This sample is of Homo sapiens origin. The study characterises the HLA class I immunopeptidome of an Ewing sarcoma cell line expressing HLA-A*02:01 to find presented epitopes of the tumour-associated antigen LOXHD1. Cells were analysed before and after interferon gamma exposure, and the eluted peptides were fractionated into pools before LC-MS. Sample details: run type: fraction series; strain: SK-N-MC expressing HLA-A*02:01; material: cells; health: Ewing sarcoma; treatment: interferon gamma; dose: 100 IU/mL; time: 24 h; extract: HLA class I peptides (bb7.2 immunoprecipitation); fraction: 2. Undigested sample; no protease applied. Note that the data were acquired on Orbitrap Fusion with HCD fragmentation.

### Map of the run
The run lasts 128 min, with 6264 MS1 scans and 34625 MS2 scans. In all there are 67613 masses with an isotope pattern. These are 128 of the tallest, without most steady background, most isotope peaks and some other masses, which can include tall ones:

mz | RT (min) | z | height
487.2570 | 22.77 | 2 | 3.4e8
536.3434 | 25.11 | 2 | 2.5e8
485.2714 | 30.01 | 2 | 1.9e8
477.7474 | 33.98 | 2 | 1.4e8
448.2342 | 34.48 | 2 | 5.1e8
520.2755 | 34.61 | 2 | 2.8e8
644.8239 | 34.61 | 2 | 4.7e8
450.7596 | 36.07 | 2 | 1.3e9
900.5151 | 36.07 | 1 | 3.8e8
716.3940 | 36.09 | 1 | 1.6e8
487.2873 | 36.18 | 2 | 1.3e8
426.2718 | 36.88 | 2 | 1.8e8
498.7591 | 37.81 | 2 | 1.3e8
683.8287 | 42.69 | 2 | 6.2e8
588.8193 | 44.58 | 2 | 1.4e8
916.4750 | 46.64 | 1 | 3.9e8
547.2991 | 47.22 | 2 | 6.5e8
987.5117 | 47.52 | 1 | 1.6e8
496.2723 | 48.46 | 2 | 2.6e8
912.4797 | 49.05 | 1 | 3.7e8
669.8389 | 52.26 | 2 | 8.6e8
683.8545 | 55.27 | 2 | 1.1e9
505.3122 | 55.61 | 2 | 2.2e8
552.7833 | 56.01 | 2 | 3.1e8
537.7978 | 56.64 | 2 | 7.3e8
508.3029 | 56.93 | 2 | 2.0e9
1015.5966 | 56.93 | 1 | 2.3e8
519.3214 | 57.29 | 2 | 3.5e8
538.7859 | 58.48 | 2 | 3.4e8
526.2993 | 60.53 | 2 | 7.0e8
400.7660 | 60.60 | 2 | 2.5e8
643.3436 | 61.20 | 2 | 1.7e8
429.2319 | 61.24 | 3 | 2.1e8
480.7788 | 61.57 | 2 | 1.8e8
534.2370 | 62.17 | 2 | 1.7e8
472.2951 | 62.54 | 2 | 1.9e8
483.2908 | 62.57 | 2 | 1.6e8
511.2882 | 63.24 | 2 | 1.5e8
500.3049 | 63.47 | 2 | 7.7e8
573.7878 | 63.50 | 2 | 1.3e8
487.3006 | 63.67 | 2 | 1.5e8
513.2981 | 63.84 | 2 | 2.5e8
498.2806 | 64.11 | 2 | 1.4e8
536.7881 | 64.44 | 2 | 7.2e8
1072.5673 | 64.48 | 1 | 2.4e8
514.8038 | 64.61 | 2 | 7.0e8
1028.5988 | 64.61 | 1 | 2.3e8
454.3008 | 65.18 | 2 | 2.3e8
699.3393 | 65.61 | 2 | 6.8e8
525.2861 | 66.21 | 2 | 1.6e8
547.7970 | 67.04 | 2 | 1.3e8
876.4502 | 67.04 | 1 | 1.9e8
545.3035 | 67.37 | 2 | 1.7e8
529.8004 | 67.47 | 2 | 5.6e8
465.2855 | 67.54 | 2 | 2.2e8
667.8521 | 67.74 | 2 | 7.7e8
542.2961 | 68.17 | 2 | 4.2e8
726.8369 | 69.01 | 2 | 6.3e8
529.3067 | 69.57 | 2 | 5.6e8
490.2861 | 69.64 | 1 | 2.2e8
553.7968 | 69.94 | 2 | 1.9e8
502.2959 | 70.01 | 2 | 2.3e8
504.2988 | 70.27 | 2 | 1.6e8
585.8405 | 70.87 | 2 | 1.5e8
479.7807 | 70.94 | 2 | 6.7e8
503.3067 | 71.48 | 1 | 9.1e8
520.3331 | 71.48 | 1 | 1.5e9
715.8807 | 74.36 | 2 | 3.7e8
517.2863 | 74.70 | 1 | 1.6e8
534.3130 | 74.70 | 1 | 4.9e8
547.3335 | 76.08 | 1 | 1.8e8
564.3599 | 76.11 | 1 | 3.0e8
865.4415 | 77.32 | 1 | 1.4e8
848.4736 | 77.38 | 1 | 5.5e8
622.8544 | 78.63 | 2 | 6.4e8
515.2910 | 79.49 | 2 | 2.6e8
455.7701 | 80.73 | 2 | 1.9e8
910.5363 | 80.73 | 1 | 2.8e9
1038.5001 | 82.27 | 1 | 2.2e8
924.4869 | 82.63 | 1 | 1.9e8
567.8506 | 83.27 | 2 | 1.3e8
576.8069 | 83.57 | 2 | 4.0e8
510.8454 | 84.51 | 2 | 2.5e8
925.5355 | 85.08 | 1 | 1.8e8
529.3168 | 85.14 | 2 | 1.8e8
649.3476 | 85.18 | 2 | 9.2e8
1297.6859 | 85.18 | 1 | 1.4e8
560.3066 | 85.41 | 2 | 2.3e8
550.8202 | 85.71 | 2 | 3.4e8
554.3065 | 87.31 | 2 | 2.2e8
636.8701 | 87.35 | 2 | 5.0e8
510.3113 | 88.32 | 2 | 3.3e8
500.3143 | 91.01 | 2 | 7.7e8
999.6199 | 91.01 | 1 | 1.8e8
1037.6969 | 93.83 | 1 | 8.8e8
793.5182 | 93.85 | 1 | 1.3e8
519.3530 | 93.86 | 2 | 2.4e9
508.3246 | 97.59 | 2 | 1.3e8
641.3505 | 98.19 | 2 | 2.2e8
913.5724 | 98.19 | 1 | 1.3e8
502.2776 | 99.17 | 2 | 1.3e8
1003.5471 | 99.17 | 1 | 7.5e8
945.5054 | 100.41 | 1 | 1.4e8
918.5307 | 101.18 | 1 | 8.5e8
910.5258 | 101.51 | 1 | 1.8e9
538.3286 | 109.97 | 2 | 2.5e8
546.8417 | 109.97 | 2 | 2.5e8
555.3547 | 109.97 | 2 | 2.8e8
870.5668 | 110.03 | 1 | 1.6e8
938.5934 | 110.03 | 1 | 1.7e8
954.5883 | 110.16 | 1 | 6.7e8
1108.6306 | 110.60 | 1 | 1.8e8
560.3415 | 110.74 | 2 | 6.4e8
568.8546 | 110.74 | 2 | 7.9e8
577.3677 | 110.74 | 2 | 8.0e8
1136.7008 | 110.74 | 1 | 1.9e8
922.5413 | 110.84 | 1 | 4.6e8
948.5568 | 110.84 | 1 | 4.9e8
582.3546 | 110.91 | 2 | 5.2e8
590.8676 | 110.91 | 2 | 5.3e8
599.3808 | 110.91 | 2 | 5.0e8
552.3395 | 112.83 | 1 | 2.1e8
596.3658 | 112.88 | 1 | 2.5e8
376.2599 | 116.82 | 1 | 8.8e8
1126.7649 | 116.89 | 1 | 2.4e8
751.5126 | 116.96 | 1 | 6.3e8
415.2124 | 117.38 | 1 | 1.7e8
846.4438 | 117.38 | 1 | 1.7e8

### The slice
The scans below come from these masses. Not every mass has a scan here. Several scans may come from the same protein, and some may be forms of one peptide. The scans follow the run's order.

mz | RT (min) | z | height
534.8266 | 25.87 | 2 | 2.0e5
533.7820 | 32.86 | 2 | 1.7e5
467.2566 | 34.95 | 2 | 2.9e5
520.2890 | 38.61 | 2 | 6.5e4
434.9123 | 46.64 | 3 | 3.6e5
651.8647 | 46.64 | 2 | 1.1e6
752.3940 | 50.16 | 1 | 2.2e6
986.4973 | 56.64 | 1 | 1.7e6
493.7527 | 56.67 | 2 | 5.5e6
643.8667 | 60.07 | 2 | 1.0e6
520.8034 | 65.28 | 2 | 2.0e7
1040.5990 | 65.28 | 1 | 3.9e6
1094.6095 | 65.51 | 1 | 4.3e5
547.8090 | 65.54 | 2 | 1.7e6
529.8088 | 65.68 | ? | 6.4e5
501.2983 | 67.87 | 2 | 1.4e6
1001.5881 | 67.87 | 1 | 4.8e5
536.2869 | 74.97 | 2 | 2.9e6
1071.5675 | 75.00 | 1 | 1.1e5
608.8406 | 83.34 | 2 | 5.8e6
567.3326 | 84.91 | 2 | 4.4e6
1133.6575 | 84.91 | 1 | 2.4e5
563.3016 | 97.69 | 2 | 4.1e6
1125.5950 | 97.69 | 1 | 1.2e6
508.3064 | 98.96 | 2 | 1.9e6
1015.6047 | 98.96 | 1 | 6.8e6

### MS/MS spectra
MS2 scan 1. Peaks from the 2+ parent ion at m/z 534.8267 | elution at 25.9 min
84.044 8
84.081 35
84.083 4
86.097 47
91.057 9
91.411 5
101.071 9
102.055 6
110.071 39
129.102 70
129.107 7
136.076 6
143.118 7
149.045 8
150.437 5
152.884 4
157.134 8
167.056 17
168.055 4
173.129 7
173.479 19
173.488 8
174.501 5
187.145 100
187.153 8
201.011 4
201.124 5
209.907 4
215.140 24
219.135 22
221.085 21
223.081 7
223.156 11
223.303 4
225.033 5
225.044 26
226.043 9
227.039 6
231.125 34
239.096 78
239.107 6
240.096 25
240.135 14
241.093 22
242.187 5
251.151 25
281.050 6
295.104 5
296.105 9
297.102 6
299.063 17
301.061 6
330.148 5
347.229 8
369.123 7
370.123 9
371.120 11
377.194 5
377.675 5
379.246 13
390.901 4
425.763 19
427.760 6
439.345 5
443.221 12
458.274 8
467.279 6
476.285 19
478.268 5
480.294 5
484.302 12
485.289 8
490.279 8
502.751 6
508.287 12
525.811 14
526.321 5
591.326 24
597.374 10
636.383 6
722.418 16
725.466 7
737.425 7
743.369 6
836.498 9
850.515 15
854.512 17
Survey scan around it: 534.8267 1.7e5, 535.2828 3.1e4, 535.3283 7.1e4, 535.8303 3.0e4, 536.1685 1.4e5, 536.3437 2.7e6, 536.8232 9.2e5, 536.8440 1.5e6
ID: TLEKHLKTV (prob. 99%)
What each peak is: {"y2": 219.135, "y3": 347.229, "y5": 597.374, "y6": 725.466, "y7": 854.512, "y7^2": 427.760, "y8^2": 484.302, "b2": 215.140, "b6": 722.418, "b7": 850.515, "b7^2": 425.763, "b8^2": 476.285, "y2-H2O": 201.124, "y7-H2O": 836.498, "b5-H2O": 591.326, "b8-H2O^2": 467.279, "a2": 187.145, "int. KHL": 379.246, "int. HLKT": 480.294, "int. LEKH": 508.287, "Imm-E-H2O": 84.044, "Imm-K-NH3": 84.081, "Imm-L/I": 86.097, "Imm-E": 102.055, "Imm-H": 110.071}

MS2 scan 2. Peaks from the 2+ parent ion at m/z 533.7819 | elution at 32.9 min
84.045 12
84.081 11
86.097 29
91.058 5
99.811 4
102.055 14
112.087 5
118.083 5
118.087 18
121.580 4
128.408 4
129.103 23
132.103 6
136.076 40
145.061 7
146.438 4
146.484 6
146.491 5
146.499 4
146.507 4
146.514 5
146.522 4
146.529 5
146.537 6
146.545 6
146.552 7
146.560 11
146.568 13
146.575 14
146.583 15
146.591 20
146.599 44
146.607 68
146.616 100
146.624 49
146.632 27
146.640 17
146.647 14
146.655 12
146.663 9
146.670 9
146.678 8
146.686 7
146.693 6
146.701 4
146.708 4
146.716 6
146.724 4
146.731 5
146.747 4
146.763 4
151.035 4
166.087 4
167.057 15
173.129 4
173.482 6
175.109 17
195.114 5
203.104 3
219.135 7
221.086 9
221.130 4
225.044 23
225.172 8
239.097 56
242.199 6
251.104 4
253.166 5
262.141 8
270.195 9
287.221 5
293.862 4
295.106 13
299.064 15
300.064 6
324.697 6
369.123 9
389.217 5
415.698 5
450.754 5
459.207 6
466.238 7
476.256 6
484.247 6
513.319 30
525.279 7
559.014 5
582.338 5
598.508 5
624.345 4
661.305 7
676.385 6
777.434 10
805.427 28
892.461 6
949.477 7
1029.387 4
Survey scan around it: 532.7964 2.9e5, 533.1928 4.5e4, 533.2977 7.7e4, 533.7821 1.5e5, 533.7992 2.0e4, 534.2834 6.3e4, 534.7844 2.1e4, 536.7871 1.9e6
ID: RLKDYESGV (prob. 99%)
What each peak is: {"y1": 118.087, "y2": 175.109, "y3": 262.141, "b2": 270.195, "b4": 513.319, "b5": 676.385, "b6": 805.427, "b7": 892.461, "b8": 949.477, "b2-NH3": 253.166, "b8-H2O^2": 466.238, "a2": 242.199, "a6": 777.434, "Imm-E-H2O": 84.045, "Imm-K-NH3": 84.081, "Imm-L/I": 86.097, "Imm-E": 102.055, "Imm-R-NH3": 112.087, "Imm-Y": 136.076}

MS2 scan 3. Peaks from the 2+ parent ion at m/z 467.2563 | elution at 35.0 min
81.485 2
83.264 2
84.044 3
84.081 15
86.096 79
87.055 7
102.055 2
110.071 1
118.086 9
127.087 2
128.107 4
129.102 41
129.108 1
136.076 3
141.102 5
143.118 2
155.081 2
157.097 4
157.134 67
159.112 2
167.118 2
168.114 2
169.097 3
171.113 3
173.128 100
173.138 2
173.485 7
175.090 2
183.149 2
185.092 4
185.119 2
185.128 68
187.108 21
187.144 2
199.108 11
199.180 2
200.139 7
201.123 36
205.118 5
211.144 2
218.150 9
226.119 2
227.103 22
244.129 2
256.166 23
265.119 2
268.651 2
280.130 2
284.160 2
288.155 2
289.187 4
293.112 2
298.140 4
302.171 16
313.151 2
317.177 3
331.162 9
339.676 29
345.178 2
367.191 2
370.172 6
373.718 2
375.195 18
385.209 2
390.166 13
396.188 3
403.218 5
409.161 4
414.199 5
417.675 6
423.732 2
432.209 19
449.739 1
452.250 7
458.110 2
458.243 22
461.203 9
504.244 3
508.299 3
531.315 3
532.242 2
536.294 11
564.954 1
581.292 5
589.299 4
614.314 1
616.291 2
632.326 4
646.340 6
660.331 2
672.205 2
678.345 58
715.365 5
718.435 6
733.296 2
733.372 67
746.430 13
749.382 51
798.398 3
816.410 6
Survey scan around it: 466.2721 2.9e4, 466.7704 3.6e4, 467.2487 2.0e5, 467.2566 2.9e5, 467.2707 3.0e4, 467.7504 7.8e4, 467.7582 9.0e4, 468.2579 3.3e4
ID: ALAPEYAKA (prob. 99%)
What each peak is: {"y2": 218.150, "y3": 289.187, "y4": 452.250, "y5": 581.292, "y6": 678.345, "y6^2": 339.676, "y7": 749.382, "y7^2": 375.195, "b2": 185.128, "b3": 256.166, "y2-H2O": 200.139, "y2-NH3": 201.123, "y6-H2O": 660.331, "y6-NH3^2": 331.162, "b2-H2O": 167.118, "a2": 157.134, "int. AP-CO": 141.102, "int. AP": 169.097, "int. PE-CO": 199.108, "int. PE": 227.103, "int. EY-CO": 265.119, "int. APE-H2O": 280.130, "int. EY": 293.112, "int. APE": 298.140, "int. PEY": 390.166, "int. APEY": 461.203, "int. PEYAK": 589.299, "Imm-E-H2O": 84.044, "Imm-K-NH3": 84.081, "Imm-L/I": 86.096, "Imm-E": 102.055, "Imm-Y": 136.076}
Further peaks fit a co-eluting peptide: SLSDKTPSV (2+), giving y1 118.086, y2 205.118, b3 288.155, y3 302.171, y4 403.218, y5 531.315, b6 632.326, y6 646.340, y7 733.372, b8 816.410

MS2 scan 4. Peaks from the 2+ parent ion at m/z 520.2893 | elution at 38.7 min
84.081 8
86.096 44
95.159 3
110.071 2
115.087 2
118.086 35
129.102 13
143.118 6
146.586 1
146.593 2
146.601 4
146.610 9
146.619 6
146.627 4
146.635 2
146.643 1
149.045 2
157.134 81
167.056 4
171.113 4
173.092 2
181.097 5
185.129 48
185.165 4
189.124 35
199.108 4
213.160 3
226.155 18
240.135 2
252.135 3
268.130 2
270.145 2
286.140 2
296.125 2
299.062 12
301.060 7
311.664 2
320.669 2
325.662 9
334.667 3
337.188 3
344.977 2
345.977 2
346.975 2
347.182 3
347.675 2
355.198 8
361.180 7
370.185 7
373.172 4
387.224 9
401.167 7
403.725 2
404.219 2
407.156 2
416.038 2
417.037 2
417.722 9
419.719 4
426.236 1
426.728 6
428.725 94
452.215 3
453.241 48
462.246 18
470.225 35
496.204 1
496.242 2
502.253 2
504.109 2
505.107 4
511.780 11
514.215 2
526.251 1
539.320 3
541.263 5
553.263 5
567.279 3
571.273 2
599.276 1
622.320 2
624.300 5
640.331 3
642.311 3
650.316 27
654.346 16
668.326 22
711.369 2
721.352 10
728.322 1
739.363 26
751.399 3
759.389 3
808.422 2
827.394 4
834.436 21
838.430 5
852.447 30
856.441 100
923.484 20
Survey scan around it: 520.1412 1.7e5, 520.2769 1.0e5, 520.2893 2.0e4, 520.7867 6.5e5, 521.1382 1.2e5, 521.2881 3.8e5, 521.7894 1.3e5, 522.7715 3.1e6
ID: no peptide assigned
Several fragments fit a peptide of similar m/z: ALPKEDPTAV (2+), giving y1 118.086, b2 185.129, y2 189.124, y4 387.224, y5 502.253, b5 539.320, b6 654.346, b7 751.399, y7 759.389, b8 852.447, y8 856.441, b9 923.484

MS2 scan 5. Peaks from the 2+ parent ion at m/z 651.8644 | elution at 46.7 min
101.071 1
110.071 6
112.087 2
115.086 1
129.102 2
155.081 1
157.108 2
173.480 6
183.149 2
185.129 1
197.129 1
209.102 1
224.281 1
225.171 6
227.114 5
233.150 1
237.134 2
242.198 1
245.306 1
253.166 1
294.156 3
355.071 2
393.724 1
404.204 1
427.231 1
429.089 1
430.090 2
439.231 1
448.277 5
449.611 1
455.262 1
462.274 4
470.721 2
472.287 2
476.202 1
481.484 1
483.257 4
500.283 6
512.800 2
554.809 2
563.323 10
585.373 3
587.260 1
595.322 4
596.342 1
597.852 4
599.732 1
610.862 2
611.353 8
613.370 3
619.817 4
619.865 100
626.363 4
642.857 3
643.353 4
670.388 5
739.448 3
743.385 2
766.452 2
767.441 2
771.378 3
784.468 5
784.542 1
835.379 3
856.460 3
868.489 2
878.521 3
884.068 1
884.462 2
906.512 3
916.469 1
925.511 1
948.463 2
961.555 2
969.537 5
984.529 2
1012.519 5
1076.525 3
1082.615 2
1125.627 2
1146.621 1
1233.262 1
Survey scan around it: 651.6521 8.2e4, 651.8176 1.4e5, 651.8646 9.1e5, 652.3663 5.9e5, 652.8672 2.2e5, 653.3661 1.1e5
ID: RLTEIGPRM(+15.99)TL (prob. 90%)
What each peak is: {"y2": 233.150, "y10": 1146.621, "b4": 500.283, "b5": 613.370, "b6": 670.388, "b7": 767.441, "b8^2": 462.274, "y6-CH4SO": 626.363, "y8-CH4SO": 868.489, "y9-CH4SO": 969.537, "y10-CH4SO": 1082.615, "b2-NH3": 253.166, "b4-NH3": 483.257, "b5-NH3": 596.342, "b8-NH3": 906.512, "a2": 242.198, "a4": 472.287, "a5": 585.373, "a7": 739.448, "parent-CH4SO^2": 619.865, "parent-H2O^2": 642.857, "parent-NH3^2": 643.353, "Imm-R-NH3": 112.087}

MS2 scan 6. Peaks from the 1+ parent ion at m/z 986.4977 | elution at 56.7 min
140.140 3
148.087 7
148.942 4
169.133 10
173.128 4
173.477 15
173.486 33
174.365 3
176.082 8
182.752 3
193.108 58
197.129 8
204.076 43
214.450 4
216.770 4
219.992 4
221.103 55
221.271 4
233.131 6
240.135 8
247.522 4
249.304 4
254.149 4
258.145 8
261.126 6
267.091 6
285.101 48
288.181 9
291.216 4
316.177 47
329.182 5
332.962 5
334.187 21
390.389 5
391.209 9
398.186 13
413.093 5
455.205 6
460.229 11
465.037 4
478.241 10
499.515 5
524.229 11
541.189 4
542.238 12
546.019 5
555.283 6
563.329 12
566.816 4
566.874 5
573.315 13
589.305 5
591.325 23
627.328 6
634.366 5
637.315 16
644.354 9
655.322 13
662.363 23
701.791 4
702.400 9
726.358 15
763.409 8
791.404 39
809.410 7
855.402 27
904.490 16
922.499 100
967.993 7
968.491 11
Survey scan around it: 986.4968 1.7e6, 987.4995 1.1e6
ID: HM(+15.99)IGSLAEI (prob. 99%)
What each peak is: {"y7": 702.400, "b2": 285.101, "b3": 398.186, "b4": 455.205, "b5": 542.238, "b6": 655.322, "b7": 726.358, "b8": 855.402, "b2-CH4SO": 221.103, "b3-CH4SO": 334.187, "b4-CH4SO": 391.209, "b5-CH4SO": 478.241, "b5-H2O": 524.229, "b6-CH4SO": 591.325, "b6-H2O": 637.315, "b7-CH4SO": 662.363, "b8-CH4SO": 791.404, "a6": 627.328, "parent-CH4SO": 922.499, "parent-H2O": 968.491}

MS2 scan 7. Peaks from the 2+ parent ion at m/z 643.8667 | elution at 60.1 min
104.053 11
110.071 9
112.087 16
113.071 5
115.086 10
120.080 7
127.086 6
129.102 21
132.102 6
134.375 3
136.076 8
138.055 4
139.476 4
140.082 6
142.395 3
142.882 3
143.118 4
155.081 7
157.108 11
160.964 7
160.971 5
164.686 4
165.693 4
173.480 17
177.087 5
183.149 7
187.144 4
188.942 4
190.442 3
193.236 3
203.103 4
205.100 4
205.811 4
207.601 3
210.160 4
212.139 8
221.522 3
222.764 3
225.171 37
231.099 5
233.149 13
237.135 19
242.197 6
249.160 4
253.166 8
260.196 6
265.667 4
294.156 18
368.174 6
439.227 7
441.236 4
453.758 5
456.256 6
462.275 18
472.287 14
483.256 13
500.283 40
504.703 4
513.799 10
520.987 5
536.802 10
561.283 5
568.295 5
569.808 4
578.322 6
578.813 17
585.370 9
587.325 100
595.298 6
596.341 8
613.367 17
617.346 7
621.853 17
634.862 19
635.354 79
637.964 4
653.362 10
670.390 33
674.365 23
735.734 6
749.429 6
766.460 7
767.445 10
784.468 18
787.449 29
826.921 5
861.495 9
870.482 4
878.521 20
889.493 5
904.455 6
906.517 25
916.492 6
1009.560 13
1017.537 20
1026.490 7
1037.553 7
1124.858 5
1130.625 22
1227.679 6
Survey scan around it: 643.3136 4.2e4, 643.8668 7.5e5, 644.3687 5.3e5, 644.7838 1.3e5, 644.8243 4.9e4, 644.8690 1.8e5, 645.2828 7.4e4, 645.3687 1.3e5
Relative to scan 5, the neutral mass is about 16.00 Da lighter. Recurring here: scan 5's b4, b5, b6, b7, b8^2 and y2. Moved by the same mass: that scan's y10 to 1130.625.
ID: RLTEIGPRMTL (prob. 99%)
What each peak is: {"y1": 132.102, "y2": 233.149, "y5": 617.346, "y6": 674.365, "y7": 787.449, "y8": 916.492, "y9": 1017.537, "y10": 1130.625, "b4": 500.283, "b5": 613.367, "b6": 670.390, "b7": 767.445, "b8^2": 462.275, "b10^2": 578.322, "b2-NH3": 253.166, "b4-NH3": 483.256, "b5-NH3": 596.341, "b6-NH3": 653.362, "b7-H2O": 749.429, "b8-NH3": 906.517, "b8-NH3^2": 453.758, "b9-NH3": 1037.553, "b10-NH3^2": 569.808, "a2": 242.197, "a4": 472.287, "a5": 585.370, "parent-H2O^2": 634.862, "parent-NH3^2": 635.354, "int. GP-CO": 127.086, "int. GP": 155.081, "int. TE-CO": 203.103, "int. TE": 231.099, "Imm-M": 104.053, "Imm-R-NH3": 112.087}

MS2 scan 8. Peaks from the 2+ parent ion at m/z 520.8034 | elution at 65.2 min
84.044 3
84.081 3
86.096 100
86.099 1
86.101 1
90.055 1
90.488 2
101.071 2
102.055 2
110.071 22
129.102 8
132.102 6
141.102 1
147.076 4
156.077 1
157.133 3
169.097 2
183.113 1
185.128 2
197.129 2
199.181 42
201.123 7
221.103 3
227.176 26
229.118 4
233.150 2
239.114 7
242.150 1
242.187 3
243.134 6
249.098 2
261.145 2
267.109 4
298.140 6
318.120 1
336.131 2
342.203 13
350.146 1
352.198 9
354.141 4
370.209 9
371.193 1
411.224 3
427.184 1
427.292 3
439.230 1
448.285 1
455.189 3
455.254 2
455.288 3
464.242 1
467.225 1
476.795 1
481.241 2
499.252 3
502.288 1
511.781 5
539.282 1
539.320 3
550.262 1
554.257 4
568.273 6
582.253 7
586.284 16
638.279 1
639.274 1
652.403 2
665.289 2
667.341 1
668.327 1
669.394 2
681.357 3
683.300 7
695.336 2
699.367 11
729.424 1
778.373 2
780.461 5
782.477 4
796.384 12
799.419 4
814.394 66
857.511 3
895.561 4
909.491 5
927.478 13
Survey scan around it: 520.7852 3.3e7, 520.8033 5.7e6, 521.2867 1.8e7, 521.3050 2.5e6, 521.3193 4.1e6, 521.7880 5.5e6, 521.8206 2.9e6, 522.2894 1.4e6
ID: KLPAELQEL (prob. 99%)
What each peak is: {"y1": 132.102, "y2": 261.145, "y4": 502.288, "y7": 799.419, "b2": 242.187, "b5": 539.320, "b6": 652.403, "b7": 780.461, "b8^2": 455.254, "y2-H2O": 243.134, "y3-H2O": 371.193, "b4-NH3^2": 197.129, "int. PAE": 298.140, "int. LPAE": 411.224, "int. PAELQ": 539.282, "int. PAELQE": 668.327, "Imm-E-H2O": 84.044, "Imm-K-NH3": 84.081, "Imm-L/I": 86.096, "Imm-Q": 101.071, "Imm-E": 102.055}
Further peaks fit a co-eluting peptide: ILDISEHTL (2+), giving b2 227.176, y2 233.150, b3 342.203, y3 370.209, b4 455.288, y4 499.252, y5 586.284, y6 699.367, y7 814.394, y8 927.478

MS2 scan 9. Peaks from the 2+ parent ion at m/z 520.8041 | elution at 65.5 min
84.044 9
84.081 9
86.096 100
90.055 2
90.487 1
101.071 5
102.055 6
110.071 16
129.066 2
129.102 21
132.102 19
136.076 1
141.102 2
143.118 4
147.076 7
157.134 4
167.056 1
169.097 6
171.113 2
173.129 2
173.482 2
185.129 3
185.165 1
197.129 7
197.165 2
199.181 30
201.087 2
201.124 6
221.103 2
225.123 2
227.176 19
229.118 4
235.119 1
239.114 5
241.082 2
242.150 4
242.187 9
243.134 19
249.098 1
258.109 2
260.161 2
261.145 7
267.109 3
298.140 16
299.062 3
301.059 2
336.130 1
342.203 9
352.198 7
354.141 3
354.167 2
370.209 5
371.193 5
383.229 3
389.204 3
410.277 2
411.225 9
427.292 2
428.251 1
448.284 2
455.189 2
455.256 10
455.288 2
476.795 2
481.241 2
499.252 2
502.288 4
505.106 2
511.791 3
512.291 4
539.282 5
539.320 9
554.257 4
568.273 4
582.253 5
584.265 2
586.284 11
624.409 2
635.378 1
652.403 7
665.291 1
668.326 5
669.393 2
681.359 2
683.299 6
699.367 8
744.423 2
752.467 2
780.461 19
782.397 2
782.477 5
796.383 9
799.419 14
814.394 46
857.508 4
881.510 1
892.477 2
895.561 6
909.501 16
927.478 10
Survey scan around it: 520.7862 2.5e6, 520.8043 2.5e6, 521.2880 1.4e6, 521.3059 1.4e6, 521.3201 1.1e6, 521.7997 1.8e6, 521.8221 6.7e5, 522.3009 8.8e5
Same precursor as scan 8 and at about the same time. The peaks in common include that scan's b5, b6, b7, b8^2, y1, y2, y4 and y7.
ID: KLPAELQEL (prob. 99%)
What each peak is: {"y1": 132.102, "y2": 261.145, "y3": 389.204, "y4": 502.288, "y7": 799.419, "b2": 242.187, "b4": 410.277, "b5": 539.320, "b6": 652.403, "b7": 780.461, "b8": 909.501, "b8^2": 455.256, "y2-H2O": 243.134, "y3-H2O": 371.193, "y7-NH3": 782.397, "b4-NH3^2": 197.129, "b6-NH3": 635.378, "b8-NH3": 892.477, "a6": 624.409, "a7": 752.467, "a8": 881.510, "parent-NH3^2": 512.291, "int. PAE": 298.140, "int. LPAE": 411.225, "int. PAELQ": 539.282, "int. PAELQE": 668.326, "Imm-E-H2O": 84.044, "Imm-K-NH3": 84.081, "Imm-L/I": 86.096, "Imm-Q": 101.071, "Imm-E": 102.055}
Further peaks fit a co-eluting peptide: ILDISEHTL (2+), giving b2 227.176, b3 342.203, y3 370.209, b4 455.288, y4 499.252, y5 586.284, y6 699.367, y7 814.394, y8 927.478

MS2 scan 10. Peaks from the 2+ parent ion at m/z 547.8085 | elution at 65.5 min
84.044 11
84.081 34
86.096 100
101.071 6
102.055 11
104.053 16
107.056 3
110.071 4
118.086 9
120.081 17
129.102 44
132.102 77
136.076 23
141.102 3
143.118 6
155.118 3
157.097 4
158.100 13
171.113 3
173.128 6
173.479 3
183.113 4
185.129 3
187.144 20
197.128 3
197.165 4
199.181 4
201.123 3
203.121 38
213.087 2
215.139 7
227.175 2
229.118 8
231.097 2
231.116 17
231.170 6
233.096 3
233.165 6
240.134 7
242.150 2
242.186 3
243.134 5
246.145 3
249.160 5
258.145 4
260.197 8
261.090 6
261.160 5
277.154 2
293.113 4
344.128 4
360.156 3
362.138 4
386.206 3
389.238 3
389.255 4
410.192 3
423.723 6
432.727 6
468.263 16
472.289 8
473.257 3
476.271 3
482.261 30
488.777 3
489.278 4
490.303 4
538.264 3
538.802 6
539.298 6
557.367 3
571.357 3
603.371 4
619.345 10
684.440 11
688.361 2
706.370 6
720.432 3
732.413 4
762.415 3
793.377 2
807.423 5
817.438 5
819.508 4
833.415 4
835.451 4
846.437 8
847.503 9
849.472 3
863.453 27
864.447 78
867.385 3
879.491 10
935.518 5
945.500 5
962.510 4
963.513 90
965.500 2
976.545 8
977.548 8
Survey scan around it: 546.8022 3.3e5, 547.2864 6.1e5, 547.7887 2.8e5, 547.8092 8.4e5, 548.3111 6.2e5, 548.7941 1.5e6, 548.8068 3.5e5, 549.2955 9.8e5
ID: KLFTESTGVL (prob. 99%)
What each peak is: {"y1": 132.102, "y2": 231.170, "y4": 389.238, "y5": 476.271, "b2": 242.186, "b3": 389.255, "b4": 490.303, "b5": 619.345, "b6": 706.370, "b7": 807.423, "b8": 864.447, "b8^2": 432.727, "b9": 963.513, "b9^2": 482.261, "b4-H2O": 472.289, "b6-H2O": 688.361, "b8-H2O": 846.437, "b8-H2O^2": 423.723, "b9-H2O": 945.500, "b9-H2O^2": 473.257, "a9": 935.518, "parent-H2O^2": 538.802, "parent-NH3^2": 539.298, "int. GV-CO": 129.102, "int. GV": 157.097, "int. TE-H2O": 213.087, "int. TE": 231.097, "int. LF-CO": 233.165, "int. TGV-H2O": 240.134, "int. TGV": 258.145, "int. LF": 261.160, "Imm-E-H2O": 84.044, "Imm-K-NH3": 84.081, "Imm-L/I": 86.096, "Imm-E": 102.055, "Imm-F": 120.081}
Further peaks fit a co-eluting peptide: TITRVLYEV (2+), giving y1 118.086, b2 215.139, y3 410.192, b5 571.357, b6 684.440, b7 847.503, y7 879.491, b8 976.545

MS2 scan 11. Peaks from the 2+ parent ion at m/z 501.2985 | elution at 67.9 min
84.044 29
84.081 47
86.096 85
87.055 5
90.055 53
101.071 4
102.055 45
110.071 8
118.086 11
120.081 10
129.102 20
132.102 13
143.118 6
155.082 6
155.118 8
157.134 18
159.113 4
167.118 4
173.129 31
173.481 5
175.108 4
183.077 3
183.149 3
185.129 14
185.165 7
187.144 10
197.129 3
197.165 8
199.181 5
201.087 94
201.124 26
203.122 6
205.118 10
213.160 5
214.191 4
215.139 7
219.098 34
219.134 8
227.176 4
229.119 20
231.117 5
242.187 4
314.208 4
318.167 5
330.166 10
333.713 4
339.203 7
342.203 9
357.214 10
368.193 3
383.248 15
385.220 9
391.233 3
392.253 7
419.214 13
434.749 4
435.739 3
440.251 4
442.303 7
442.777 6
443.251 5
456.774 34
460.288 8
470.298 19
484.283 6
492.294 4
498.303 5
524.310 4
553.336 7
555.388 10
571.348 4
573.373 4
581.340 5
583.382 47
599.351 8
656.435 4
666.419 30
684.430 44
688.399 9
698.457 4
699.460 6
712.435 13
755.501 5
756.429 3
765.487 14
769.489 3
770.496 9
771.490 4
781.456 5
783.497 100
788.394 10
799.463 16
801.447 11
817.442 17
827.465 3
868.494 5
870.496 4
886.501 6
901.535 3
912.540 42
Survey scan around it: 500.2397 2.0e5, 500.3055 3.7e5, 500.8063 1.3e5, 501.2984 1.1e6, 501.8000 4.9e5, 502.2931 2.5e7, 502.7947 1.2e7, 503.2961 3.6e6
ID: KLDLITVEA (prob. 99%)
What each peak is: {"y1": 90.055, "y2": 219.098, "y3": 318.167, "y4": 419.214, "b2": 242.187, "b3": 357.214, "b4": 470.298, "b5": 583.382, "b6": 684.430, "b7": 783.497, "b7^2": 392.253, "b8": 912.540, "b8^2": 456.774, "y2-H2O": 201.087, "b3-H2O": 339.203, "b6-H2O": 666.419, "b6-H2O^2": 333.713, "b7-H2O": 765.487, "b7-H2O^2": 383.248, "a2": 214.191, "a4": 442.303, "a5": 555.388, "a6": 656.435, "a7": 755.501, "parent-H2O^2": 492.294, "int. TV-CO": 173.129, "int. IT-CO": 187.144, "int. IT-H2O": 197.129, "int. LI-CO": 199.181, "int. TV": 201.124, "int. IT": 215.139, "int. LI": 227.176, "int. LD": 229.119, "int. ITV": 314.208, "int. TVE": 330.166, "int. LDL": 342.203, "int. DLIT": 443.251, "Imm-E-H2O": 84.044, "Imm-K-NH3": 84.081, "Imm-L/I": 86.096, "Imm-E": 102.055}
Further peaks fit a co-eluting peptide: RIDITLSSV (2+), giving y1 118.086, y2 205.118, b3 385.220, b4 498.303, b5 599.351, b6 712.435, b7 799.463, b8 886.501

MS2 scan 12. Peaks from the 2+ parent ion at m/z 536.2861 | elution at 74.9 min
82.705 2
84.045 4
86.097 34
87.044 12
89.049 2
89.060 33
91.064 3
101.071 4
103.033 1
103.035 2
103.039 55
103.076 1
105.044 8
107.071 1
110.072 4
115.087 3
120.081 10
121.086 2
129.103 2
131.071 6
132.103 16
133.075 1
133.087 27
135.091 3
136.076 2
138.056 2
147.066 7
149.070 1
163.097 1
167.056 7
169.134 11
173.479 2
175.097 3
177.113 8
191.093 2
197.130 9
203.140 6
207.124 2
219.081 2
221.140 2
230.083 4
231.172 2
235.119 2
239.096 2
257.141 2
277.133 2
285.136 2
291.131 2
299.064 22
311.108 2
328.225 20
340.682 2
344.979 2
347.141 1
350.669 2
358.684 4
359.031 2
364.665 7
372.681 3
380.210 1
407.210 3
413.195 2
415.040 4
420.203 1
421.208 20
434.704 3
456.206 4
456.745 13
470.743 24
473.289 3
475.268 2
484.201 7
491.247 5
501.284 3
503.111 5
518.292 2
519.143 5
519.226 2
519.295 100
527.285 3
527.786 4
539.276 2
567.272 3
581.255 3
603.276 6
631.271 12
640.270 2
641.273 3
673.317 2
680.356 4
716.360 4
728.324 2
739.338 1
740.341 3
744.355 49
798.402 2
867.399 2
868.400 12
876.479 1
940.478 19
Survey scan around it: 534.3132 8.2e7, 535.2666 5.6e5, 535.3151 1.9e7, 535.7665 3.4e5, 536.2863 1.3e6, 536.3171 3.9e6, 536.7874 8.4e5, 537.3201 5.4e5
ID: AM(+15.99)QHFLPVL (prob. 99%)
What each peak is: {"y1": 132.103, "y2": 231.172, "y3": 328.225, "b2": 219.081, "b3": 347.141, "b4": 484.201, "b5": 631.271, "b6": 744.355, "b6^2": 372.681, "b7^2": 421.208, "b8": 940.478, "b8^2": 470.743, "b4-CH4SO": 420.203, "b5-CH4SO": 567.272, "b6-CH4SO": 680.356, "b8-CH4SO": 876.479, "a4": 456.206, "a5": 603.276, "a6": 716.360, "parent-H2O^2": 527.285, "int. QHF": 413.195, "Imm-Q-NH3": 84.045, "Imm-L/I": 86.097, "Imm-Q": 101.071, "Imm-H": 110.072, "Imm-F": 120.081, "Imm-F M+1": 121.086}

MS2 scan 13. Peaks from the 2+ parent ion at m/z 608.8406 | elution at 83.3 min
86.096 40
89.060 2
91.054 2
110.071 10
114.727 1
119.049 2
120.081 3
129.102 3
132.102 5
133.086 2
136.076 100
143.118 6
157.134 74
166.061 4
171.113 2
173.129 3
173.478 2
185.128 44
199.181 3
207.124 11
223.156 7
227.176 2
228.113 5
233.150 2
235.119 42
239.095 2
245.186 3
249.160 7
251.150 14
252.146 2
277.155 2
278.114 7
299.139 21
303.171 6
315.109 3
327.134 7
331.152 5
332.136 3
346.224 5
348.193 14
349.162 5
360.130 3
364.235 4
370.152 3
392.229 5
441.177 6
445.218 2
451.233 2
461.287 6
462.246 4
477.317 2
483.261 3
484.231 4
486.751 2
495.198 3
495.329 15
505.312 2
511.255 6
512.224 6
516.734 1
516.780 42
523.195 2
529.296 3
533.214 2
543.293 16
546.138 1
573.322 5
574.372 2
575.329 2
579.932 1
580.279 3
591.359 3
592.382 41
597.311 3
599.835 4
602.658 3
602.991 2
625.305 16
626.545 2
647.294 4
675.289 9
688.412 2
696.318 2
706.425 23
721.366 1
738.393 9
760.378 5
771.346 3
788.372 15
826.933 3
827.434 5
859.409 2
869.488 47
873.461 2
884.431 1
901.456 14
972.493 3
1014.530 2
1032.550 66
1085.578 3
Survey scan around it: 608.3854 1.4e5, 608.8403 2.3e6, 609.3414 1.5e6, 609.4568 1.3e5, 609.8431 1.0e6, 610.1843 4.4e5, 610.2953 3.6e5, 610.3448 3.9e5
ID: ALYYNPHLLL (prob. 99%)
What each peak is: {"y1": 132.102, "y2": 245.186, "y4": 495.329, "y5": 592.382, "y6": 706.425, "y7": 869.488, "y8": 1032.550, "y8^2": 516.780, "y9^2": 573.322, "b2": 185.128, "b3": 348.193, "b4": 511.255, "b5": 625.305, "b7": 859.409, "b8": 972.493, "b8^2": 486.751, "b9": 1085.578, "b9^2": 543.293, "y2-H2O": 227.176, "y4-H2O": 477.317, "a2": 157.134, "a4": 483.261, "parent-H2O^2": 599.835, "int. PH-CO": 207.124, "int. HL-CO": 223.156, "int. PH": 235.119, "int. LY-CO": 249.160, "int. HL": 251.150, "int. LY": 277.155, "int. YN": 278.114, "int. YY-CO": 299.139, "int. YY": 327.134, "int. NPH": 349.162, "int. HLL": 364.235, "int. YYN": 441.177, "int. PHLL": 461.287, "int. NPHL": 462.246, "int. YNPH": 512.224, "Imm-L/I": 86.096, "Imm-H": 110.071, "Imm-Y": 136.076}

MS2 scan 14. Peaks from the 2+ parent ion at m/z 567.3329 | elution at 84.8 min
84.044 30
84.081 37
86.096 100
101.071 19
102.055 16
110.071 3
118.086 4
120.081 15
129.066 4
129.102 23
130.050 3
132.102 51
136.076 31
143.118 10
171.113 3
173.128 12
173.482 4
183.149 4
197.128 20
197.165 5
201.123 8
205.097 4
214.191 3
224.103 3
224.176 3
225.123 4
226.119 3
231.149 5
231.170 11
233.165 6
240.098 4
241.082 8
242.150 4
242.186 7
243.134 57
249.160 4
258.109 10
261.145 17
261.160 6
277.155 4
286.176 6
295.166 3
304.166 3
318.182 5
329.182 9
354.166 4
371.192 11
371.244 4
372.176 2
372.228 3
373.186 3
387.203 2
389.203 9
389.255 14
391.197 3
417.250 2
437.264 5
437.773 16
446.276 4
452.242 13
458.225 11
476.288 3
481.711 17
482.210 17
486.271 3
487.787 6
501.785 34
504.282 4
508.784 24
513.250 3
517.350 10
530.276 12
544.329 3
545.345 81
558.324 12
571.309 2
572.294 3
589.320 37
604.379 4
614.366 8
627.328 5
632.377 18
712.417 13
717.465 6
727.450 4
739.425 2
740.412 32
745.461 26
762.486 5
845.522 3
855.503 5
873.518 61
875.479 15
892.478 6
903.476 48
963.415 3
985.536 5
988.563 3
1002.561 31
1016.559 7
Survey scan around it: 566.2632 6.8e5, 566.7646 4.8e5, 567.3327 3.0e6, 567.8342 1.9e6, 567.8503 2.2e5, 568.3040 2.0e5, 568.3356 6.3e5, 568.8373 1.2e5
ID: KLFGVSLQEL (prob. 99%)
What each peak is: {"y1": 132.102, "y2": 261.145, "y3": 389.203, "y5": 589.320, "y8": 892.478, "b2": 242.186, "b3": 389.255, "b4": 446.276, "b5": 545.345, "b6": 632.377, "b7": 745.461, "b8": 873.518, "b8^2": 437.264, "b9": 1002.561, "b9^2": 501.785, "y2-H2O": 243.134, "y3-H2O": 371.192, "y3-NH3": 372.176, "y5-H2O": 571.309, "y5-NH3": 572.294, "b2-H2O": 224.176, "b3-H2O": 371.244, "b3-NH3": 372.228, "b6-H2O": 614.366, "b7-H2O": 727.450, "b8-H2O": 855.503, "b9-NH3": 985.536, "a2": 214.191, "a5": 517.350, "a6": 604.379, "a7": 717.465, "a8": 845.522, "parent-H2O^2": 558.324, "int. SL-CO": 173.128, "int. SL": 201.123, "int. FG": 205.097, "int. LF-CO": 233.165, "int. QE-H2O": 240.098, "int. LQ": 242.150, "int. QE": 258.109, "int. LF": 261.160, "int. FGV": 304.166, "int. LFG": 318.182, "int. SLQ": 329.182, "int. FGVS": 391.197, "int. LFGV": 417.250, "int. SLQE": 458.225, "Imm-E-H2O": 84.044, "Imm-K-NH3": 84.081, "Imm-L/I": 86.096, "Imm-Q": 101.071, "Imm-E": 102.055, "Imm-F": 120.081}
Further peaks fit a co-eluting peptide: RLMEPIYLV (2+), giving y1 118.086, y2 231.170, b4 530.276, b5 627.328, b6 740.412, b7 903.476, b8 1016.559

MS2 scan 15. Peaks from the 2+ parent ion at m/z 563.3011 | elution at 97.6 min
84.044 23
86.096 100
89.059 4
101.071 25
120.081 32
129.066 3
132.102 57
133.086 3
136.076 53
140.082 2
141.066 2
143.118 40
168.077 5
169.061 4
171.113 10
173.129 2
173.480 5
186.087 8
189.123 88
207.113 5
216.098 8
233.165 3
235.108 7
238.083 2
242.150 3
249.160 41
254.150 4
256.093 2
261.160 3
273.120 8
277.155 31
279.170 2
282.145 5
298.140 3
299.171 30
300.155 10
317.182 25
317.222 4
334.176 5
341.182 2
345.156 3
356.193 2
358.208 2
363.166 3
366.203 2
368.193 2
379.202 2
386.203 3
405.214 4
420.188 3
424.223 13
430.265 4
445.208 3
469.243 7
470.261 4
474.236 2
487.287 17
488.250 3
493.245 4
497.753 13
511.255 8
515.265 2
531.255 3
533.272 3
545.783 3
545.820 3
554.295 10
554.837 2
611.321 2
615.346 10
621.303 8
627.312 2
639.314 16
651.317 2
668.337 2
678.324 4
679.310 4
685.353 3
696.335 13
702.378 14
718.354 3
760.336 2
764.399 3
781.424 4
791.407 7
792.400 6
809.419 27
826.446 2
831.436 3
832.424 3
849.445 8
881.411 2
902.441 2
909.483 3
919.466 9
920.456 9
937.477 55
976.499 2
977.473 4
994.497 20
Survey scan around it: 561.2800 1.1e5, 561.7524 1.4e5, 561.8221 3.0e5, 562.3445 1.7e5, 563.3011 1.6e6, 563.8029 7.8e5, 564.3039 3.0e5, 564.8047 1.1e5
ID: YLFSQGLQGL (prob. 99%)
What each peak is: {"y1": 132.102, "y2": 189.123, "y3": 317.182, "y4": 430.265, "y5": 487.287, "y6": 615.346, "y7": 702.378, "y8": 849.445, "b2": 277.155, "b3": 424.223, "b4": 511.255, "b5": 639.314, "b6": 696.335, "b7": 809.419, "b8": 937.477, "b9": 994.497, "y2-H2O": 171.113, "y3-H2O": 299.171, "y3-NH3": 300.155, "y5-NH3": 470.261, "y7-NH3": 685.353, "y8-H2O": 831.436, "y8-NH3": 832.424, "b4-H2O": 493.245, "b5-H2O": 621.303, "b6-H2O": 678.324, "b6-NH3": 679.310, "b7-H2O": 791.407, "b7-NH3": 792.400, "b8-H2O": 919.466, "b8-NH3": 920.456, "b9-NH3": 977.473, "a2": 249.160, "a5": 611.321, "a6": 668.337, "a7": 781.424, "a8": 909.483, "parent-H2O^2": 554.295, "int. QG": 186.087, "int. FS-CO": 207.113, "int. SQ": 216.098, "int. LF-CO": 233.165, "int. FS": 235.108, "int. LQ": 242.150, "int. LF": 261.160, "int. SQG": 273.120, "int. FSQ-H2O": 345.156, "int. GLQG": 356.193, "int. FSQ": 363.166, "int. SQGL": 386.203, "int. FSQG": 420.188, "Imm-Q-NH3": 84.044, "Imm-L/I": 86.096, "Imm-Q": 101.071, "Imm-F": 120.081, "Imm-Y": 136.076}

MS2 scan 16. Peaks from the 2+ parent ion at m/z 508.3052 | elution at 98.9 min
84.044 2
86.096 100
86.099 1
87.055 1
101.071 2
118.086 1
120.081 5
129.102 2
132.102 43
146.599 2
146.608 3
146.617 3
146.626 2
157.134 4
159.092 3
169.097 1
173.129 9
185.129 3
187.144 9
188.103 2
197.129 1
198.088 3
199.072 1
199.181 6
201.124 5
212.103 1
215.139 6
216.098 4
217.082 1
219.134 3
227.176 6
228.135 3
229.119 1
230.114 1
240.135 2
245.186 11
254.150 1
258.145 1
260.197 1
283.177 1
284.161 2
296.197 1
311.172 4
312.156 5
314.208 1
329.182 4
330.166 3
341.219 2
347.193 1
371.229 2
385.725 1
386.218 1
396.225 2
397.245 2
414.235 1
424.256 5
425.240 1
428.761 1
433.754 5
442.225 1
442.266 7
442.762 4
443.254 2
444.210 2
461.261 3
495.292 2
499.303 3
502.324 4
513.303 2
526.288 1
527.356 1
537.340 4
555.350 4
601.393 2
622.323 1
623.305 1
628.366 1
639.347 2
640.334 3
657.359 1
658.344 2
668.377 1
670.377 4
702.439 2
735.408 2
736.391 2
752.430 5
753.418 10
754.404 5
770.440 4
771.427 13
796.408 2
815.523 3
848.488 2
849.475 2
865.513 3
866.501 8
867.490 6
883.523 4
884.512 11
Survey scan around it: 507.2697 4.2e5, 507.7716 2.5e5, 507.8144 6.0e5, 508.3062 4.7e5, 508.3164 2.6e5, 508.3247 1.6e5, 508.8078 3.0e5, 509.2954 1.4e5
ID: QSLLLDTLL (prob. 90%)
What each peak is: {"y1": 132.102, "y2": 245.186, "y4": 461.261, "b2": 216.098, "b3": 329.182, "b4": 442.266, "b5": 555.350, "b6": 670.377, "b7": 771.427, "b8": 884.512, "y2-H2O": 227.176, "y4-H2O": 443.254, "b2-H2O": 198.088, "b2-NH3": 199.072, "b3-H2O": 311.172, "b3-NH3": 312.156, "b4-H2O": 424.256, "b4-NH3": 425.240, "b5-H2O": 537.340, "b7-H2O": 753.418, "b7-NH3": 754.404, "b8-H2O": 866.501, "b8-NH3": 867.490, "a1": 101.071, "a2": 188.103, "a5": 527.356, "parent-H2O^2": 499.303, "int. TL-CO": 187.144, "int. TL-H2O": 197.129, "int. TL": 215.139, "int. DT": 217.082, "int. LD": 229.119, "int. LDT": 330.166, "Imm-Q-NH3": 84.044, "Imm-L/I": 86.096}
Further peaks fit a co-eluting peptide: SLLTVIEKL (2+), giving b2 201.124, y2 260.197, b3 314.208, y4 502.324, y5 601.393, y6 702.439, y7 815.523

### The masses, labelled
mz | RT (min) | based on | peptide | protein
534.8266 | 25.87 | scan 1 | TLEKHLKTV | CENPI
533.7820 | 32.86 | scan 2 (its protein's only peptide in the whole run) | RLKDYESGV | CEP290 (rests on one peptide)
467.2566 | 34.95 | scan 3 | ALAPEYAKA | P4HB
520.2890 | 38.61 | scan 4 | unknown | -
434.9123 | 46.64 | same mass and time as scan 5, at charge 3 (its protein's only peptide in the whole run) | RLTEIGPRM(+15.99)TL | PPAN (rests on one peptide)
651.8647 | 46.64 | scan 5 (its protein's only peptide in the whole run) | RLTEIGPRM(+15.99)TL | PPAN (rests on one peptide)
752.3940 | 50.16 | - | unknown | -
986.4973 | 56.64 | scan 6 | HM(+15.99)IGSLAEI | IPO7
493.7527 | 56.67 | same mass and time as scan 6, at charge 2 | HM(+15.99)IGSLAEI | IPO7
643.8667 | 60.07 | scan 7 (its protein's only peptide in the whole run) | RLTEIGPRMTL | PPAN (rests on one peptide)
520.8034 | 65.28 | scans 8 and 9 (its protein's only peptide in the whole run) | KLPAELQEL | APEX1 (rests on one peptide)
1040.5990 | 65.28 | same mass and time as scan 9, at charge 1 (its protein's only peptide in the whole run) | KLPAELQEL | APEX1 (rests on one peptide)
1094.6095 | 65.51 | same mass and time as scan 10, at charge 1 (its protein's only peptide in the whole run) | KLFTESTGVL | CADPS2 (or a close relative) (rests on one peptide)
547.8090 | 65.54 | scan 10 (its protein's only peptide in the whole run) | KLFTESTGVL | CADPS2 (or a close relative) (rests on one peptide)
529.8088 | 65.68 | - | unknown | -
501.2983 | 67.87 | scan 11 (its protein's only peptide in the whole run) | KLDLITVEA | PSMG1 (rests on one peptide)
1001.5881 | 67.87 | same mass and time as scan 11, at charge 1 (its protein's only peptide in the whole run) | KLDLITVEA | PSMG1 (rests on one peptide)
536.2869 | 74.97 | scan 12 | AM(+15.99)QHFLPVL | IPO7
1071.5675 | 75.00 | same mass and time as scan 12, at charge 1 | AM(+15.99)QHFLPVL | IPO7
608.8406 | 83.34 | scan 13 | ALYYNPHLLL | IPO7
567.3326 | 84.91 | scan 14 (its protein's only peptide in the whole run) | KLFGVSLQEL | FAM13A (rests on one peptide)
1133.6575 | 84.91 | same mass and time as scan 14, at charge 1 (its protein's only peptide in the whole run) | KLFGVSLQEL | FAM13A (rests on one peptide)
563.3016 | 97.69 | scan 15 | YLFSQGLQGL | CENPI
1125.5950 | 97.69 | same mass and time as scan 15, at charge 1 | YLFSQGLQGL | CENPI
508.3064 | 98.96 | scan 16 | QSLLLDTLL | -
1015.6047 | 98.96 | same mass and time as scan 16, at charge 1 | QSLLLDTLL | -

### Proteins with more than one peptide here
- Scans 1 and 15: 2 peptides of Centromere protein I (CENPI, Q92674). These scans cover residues 87-95 and 722-731 of its 756 residues.
- Scans 6, 12 and 13: 3 peptides of Importin-7 (IPO7, O95373). These scans cover residues 173-181, 434-442 and 789-798 of its 1038 residues.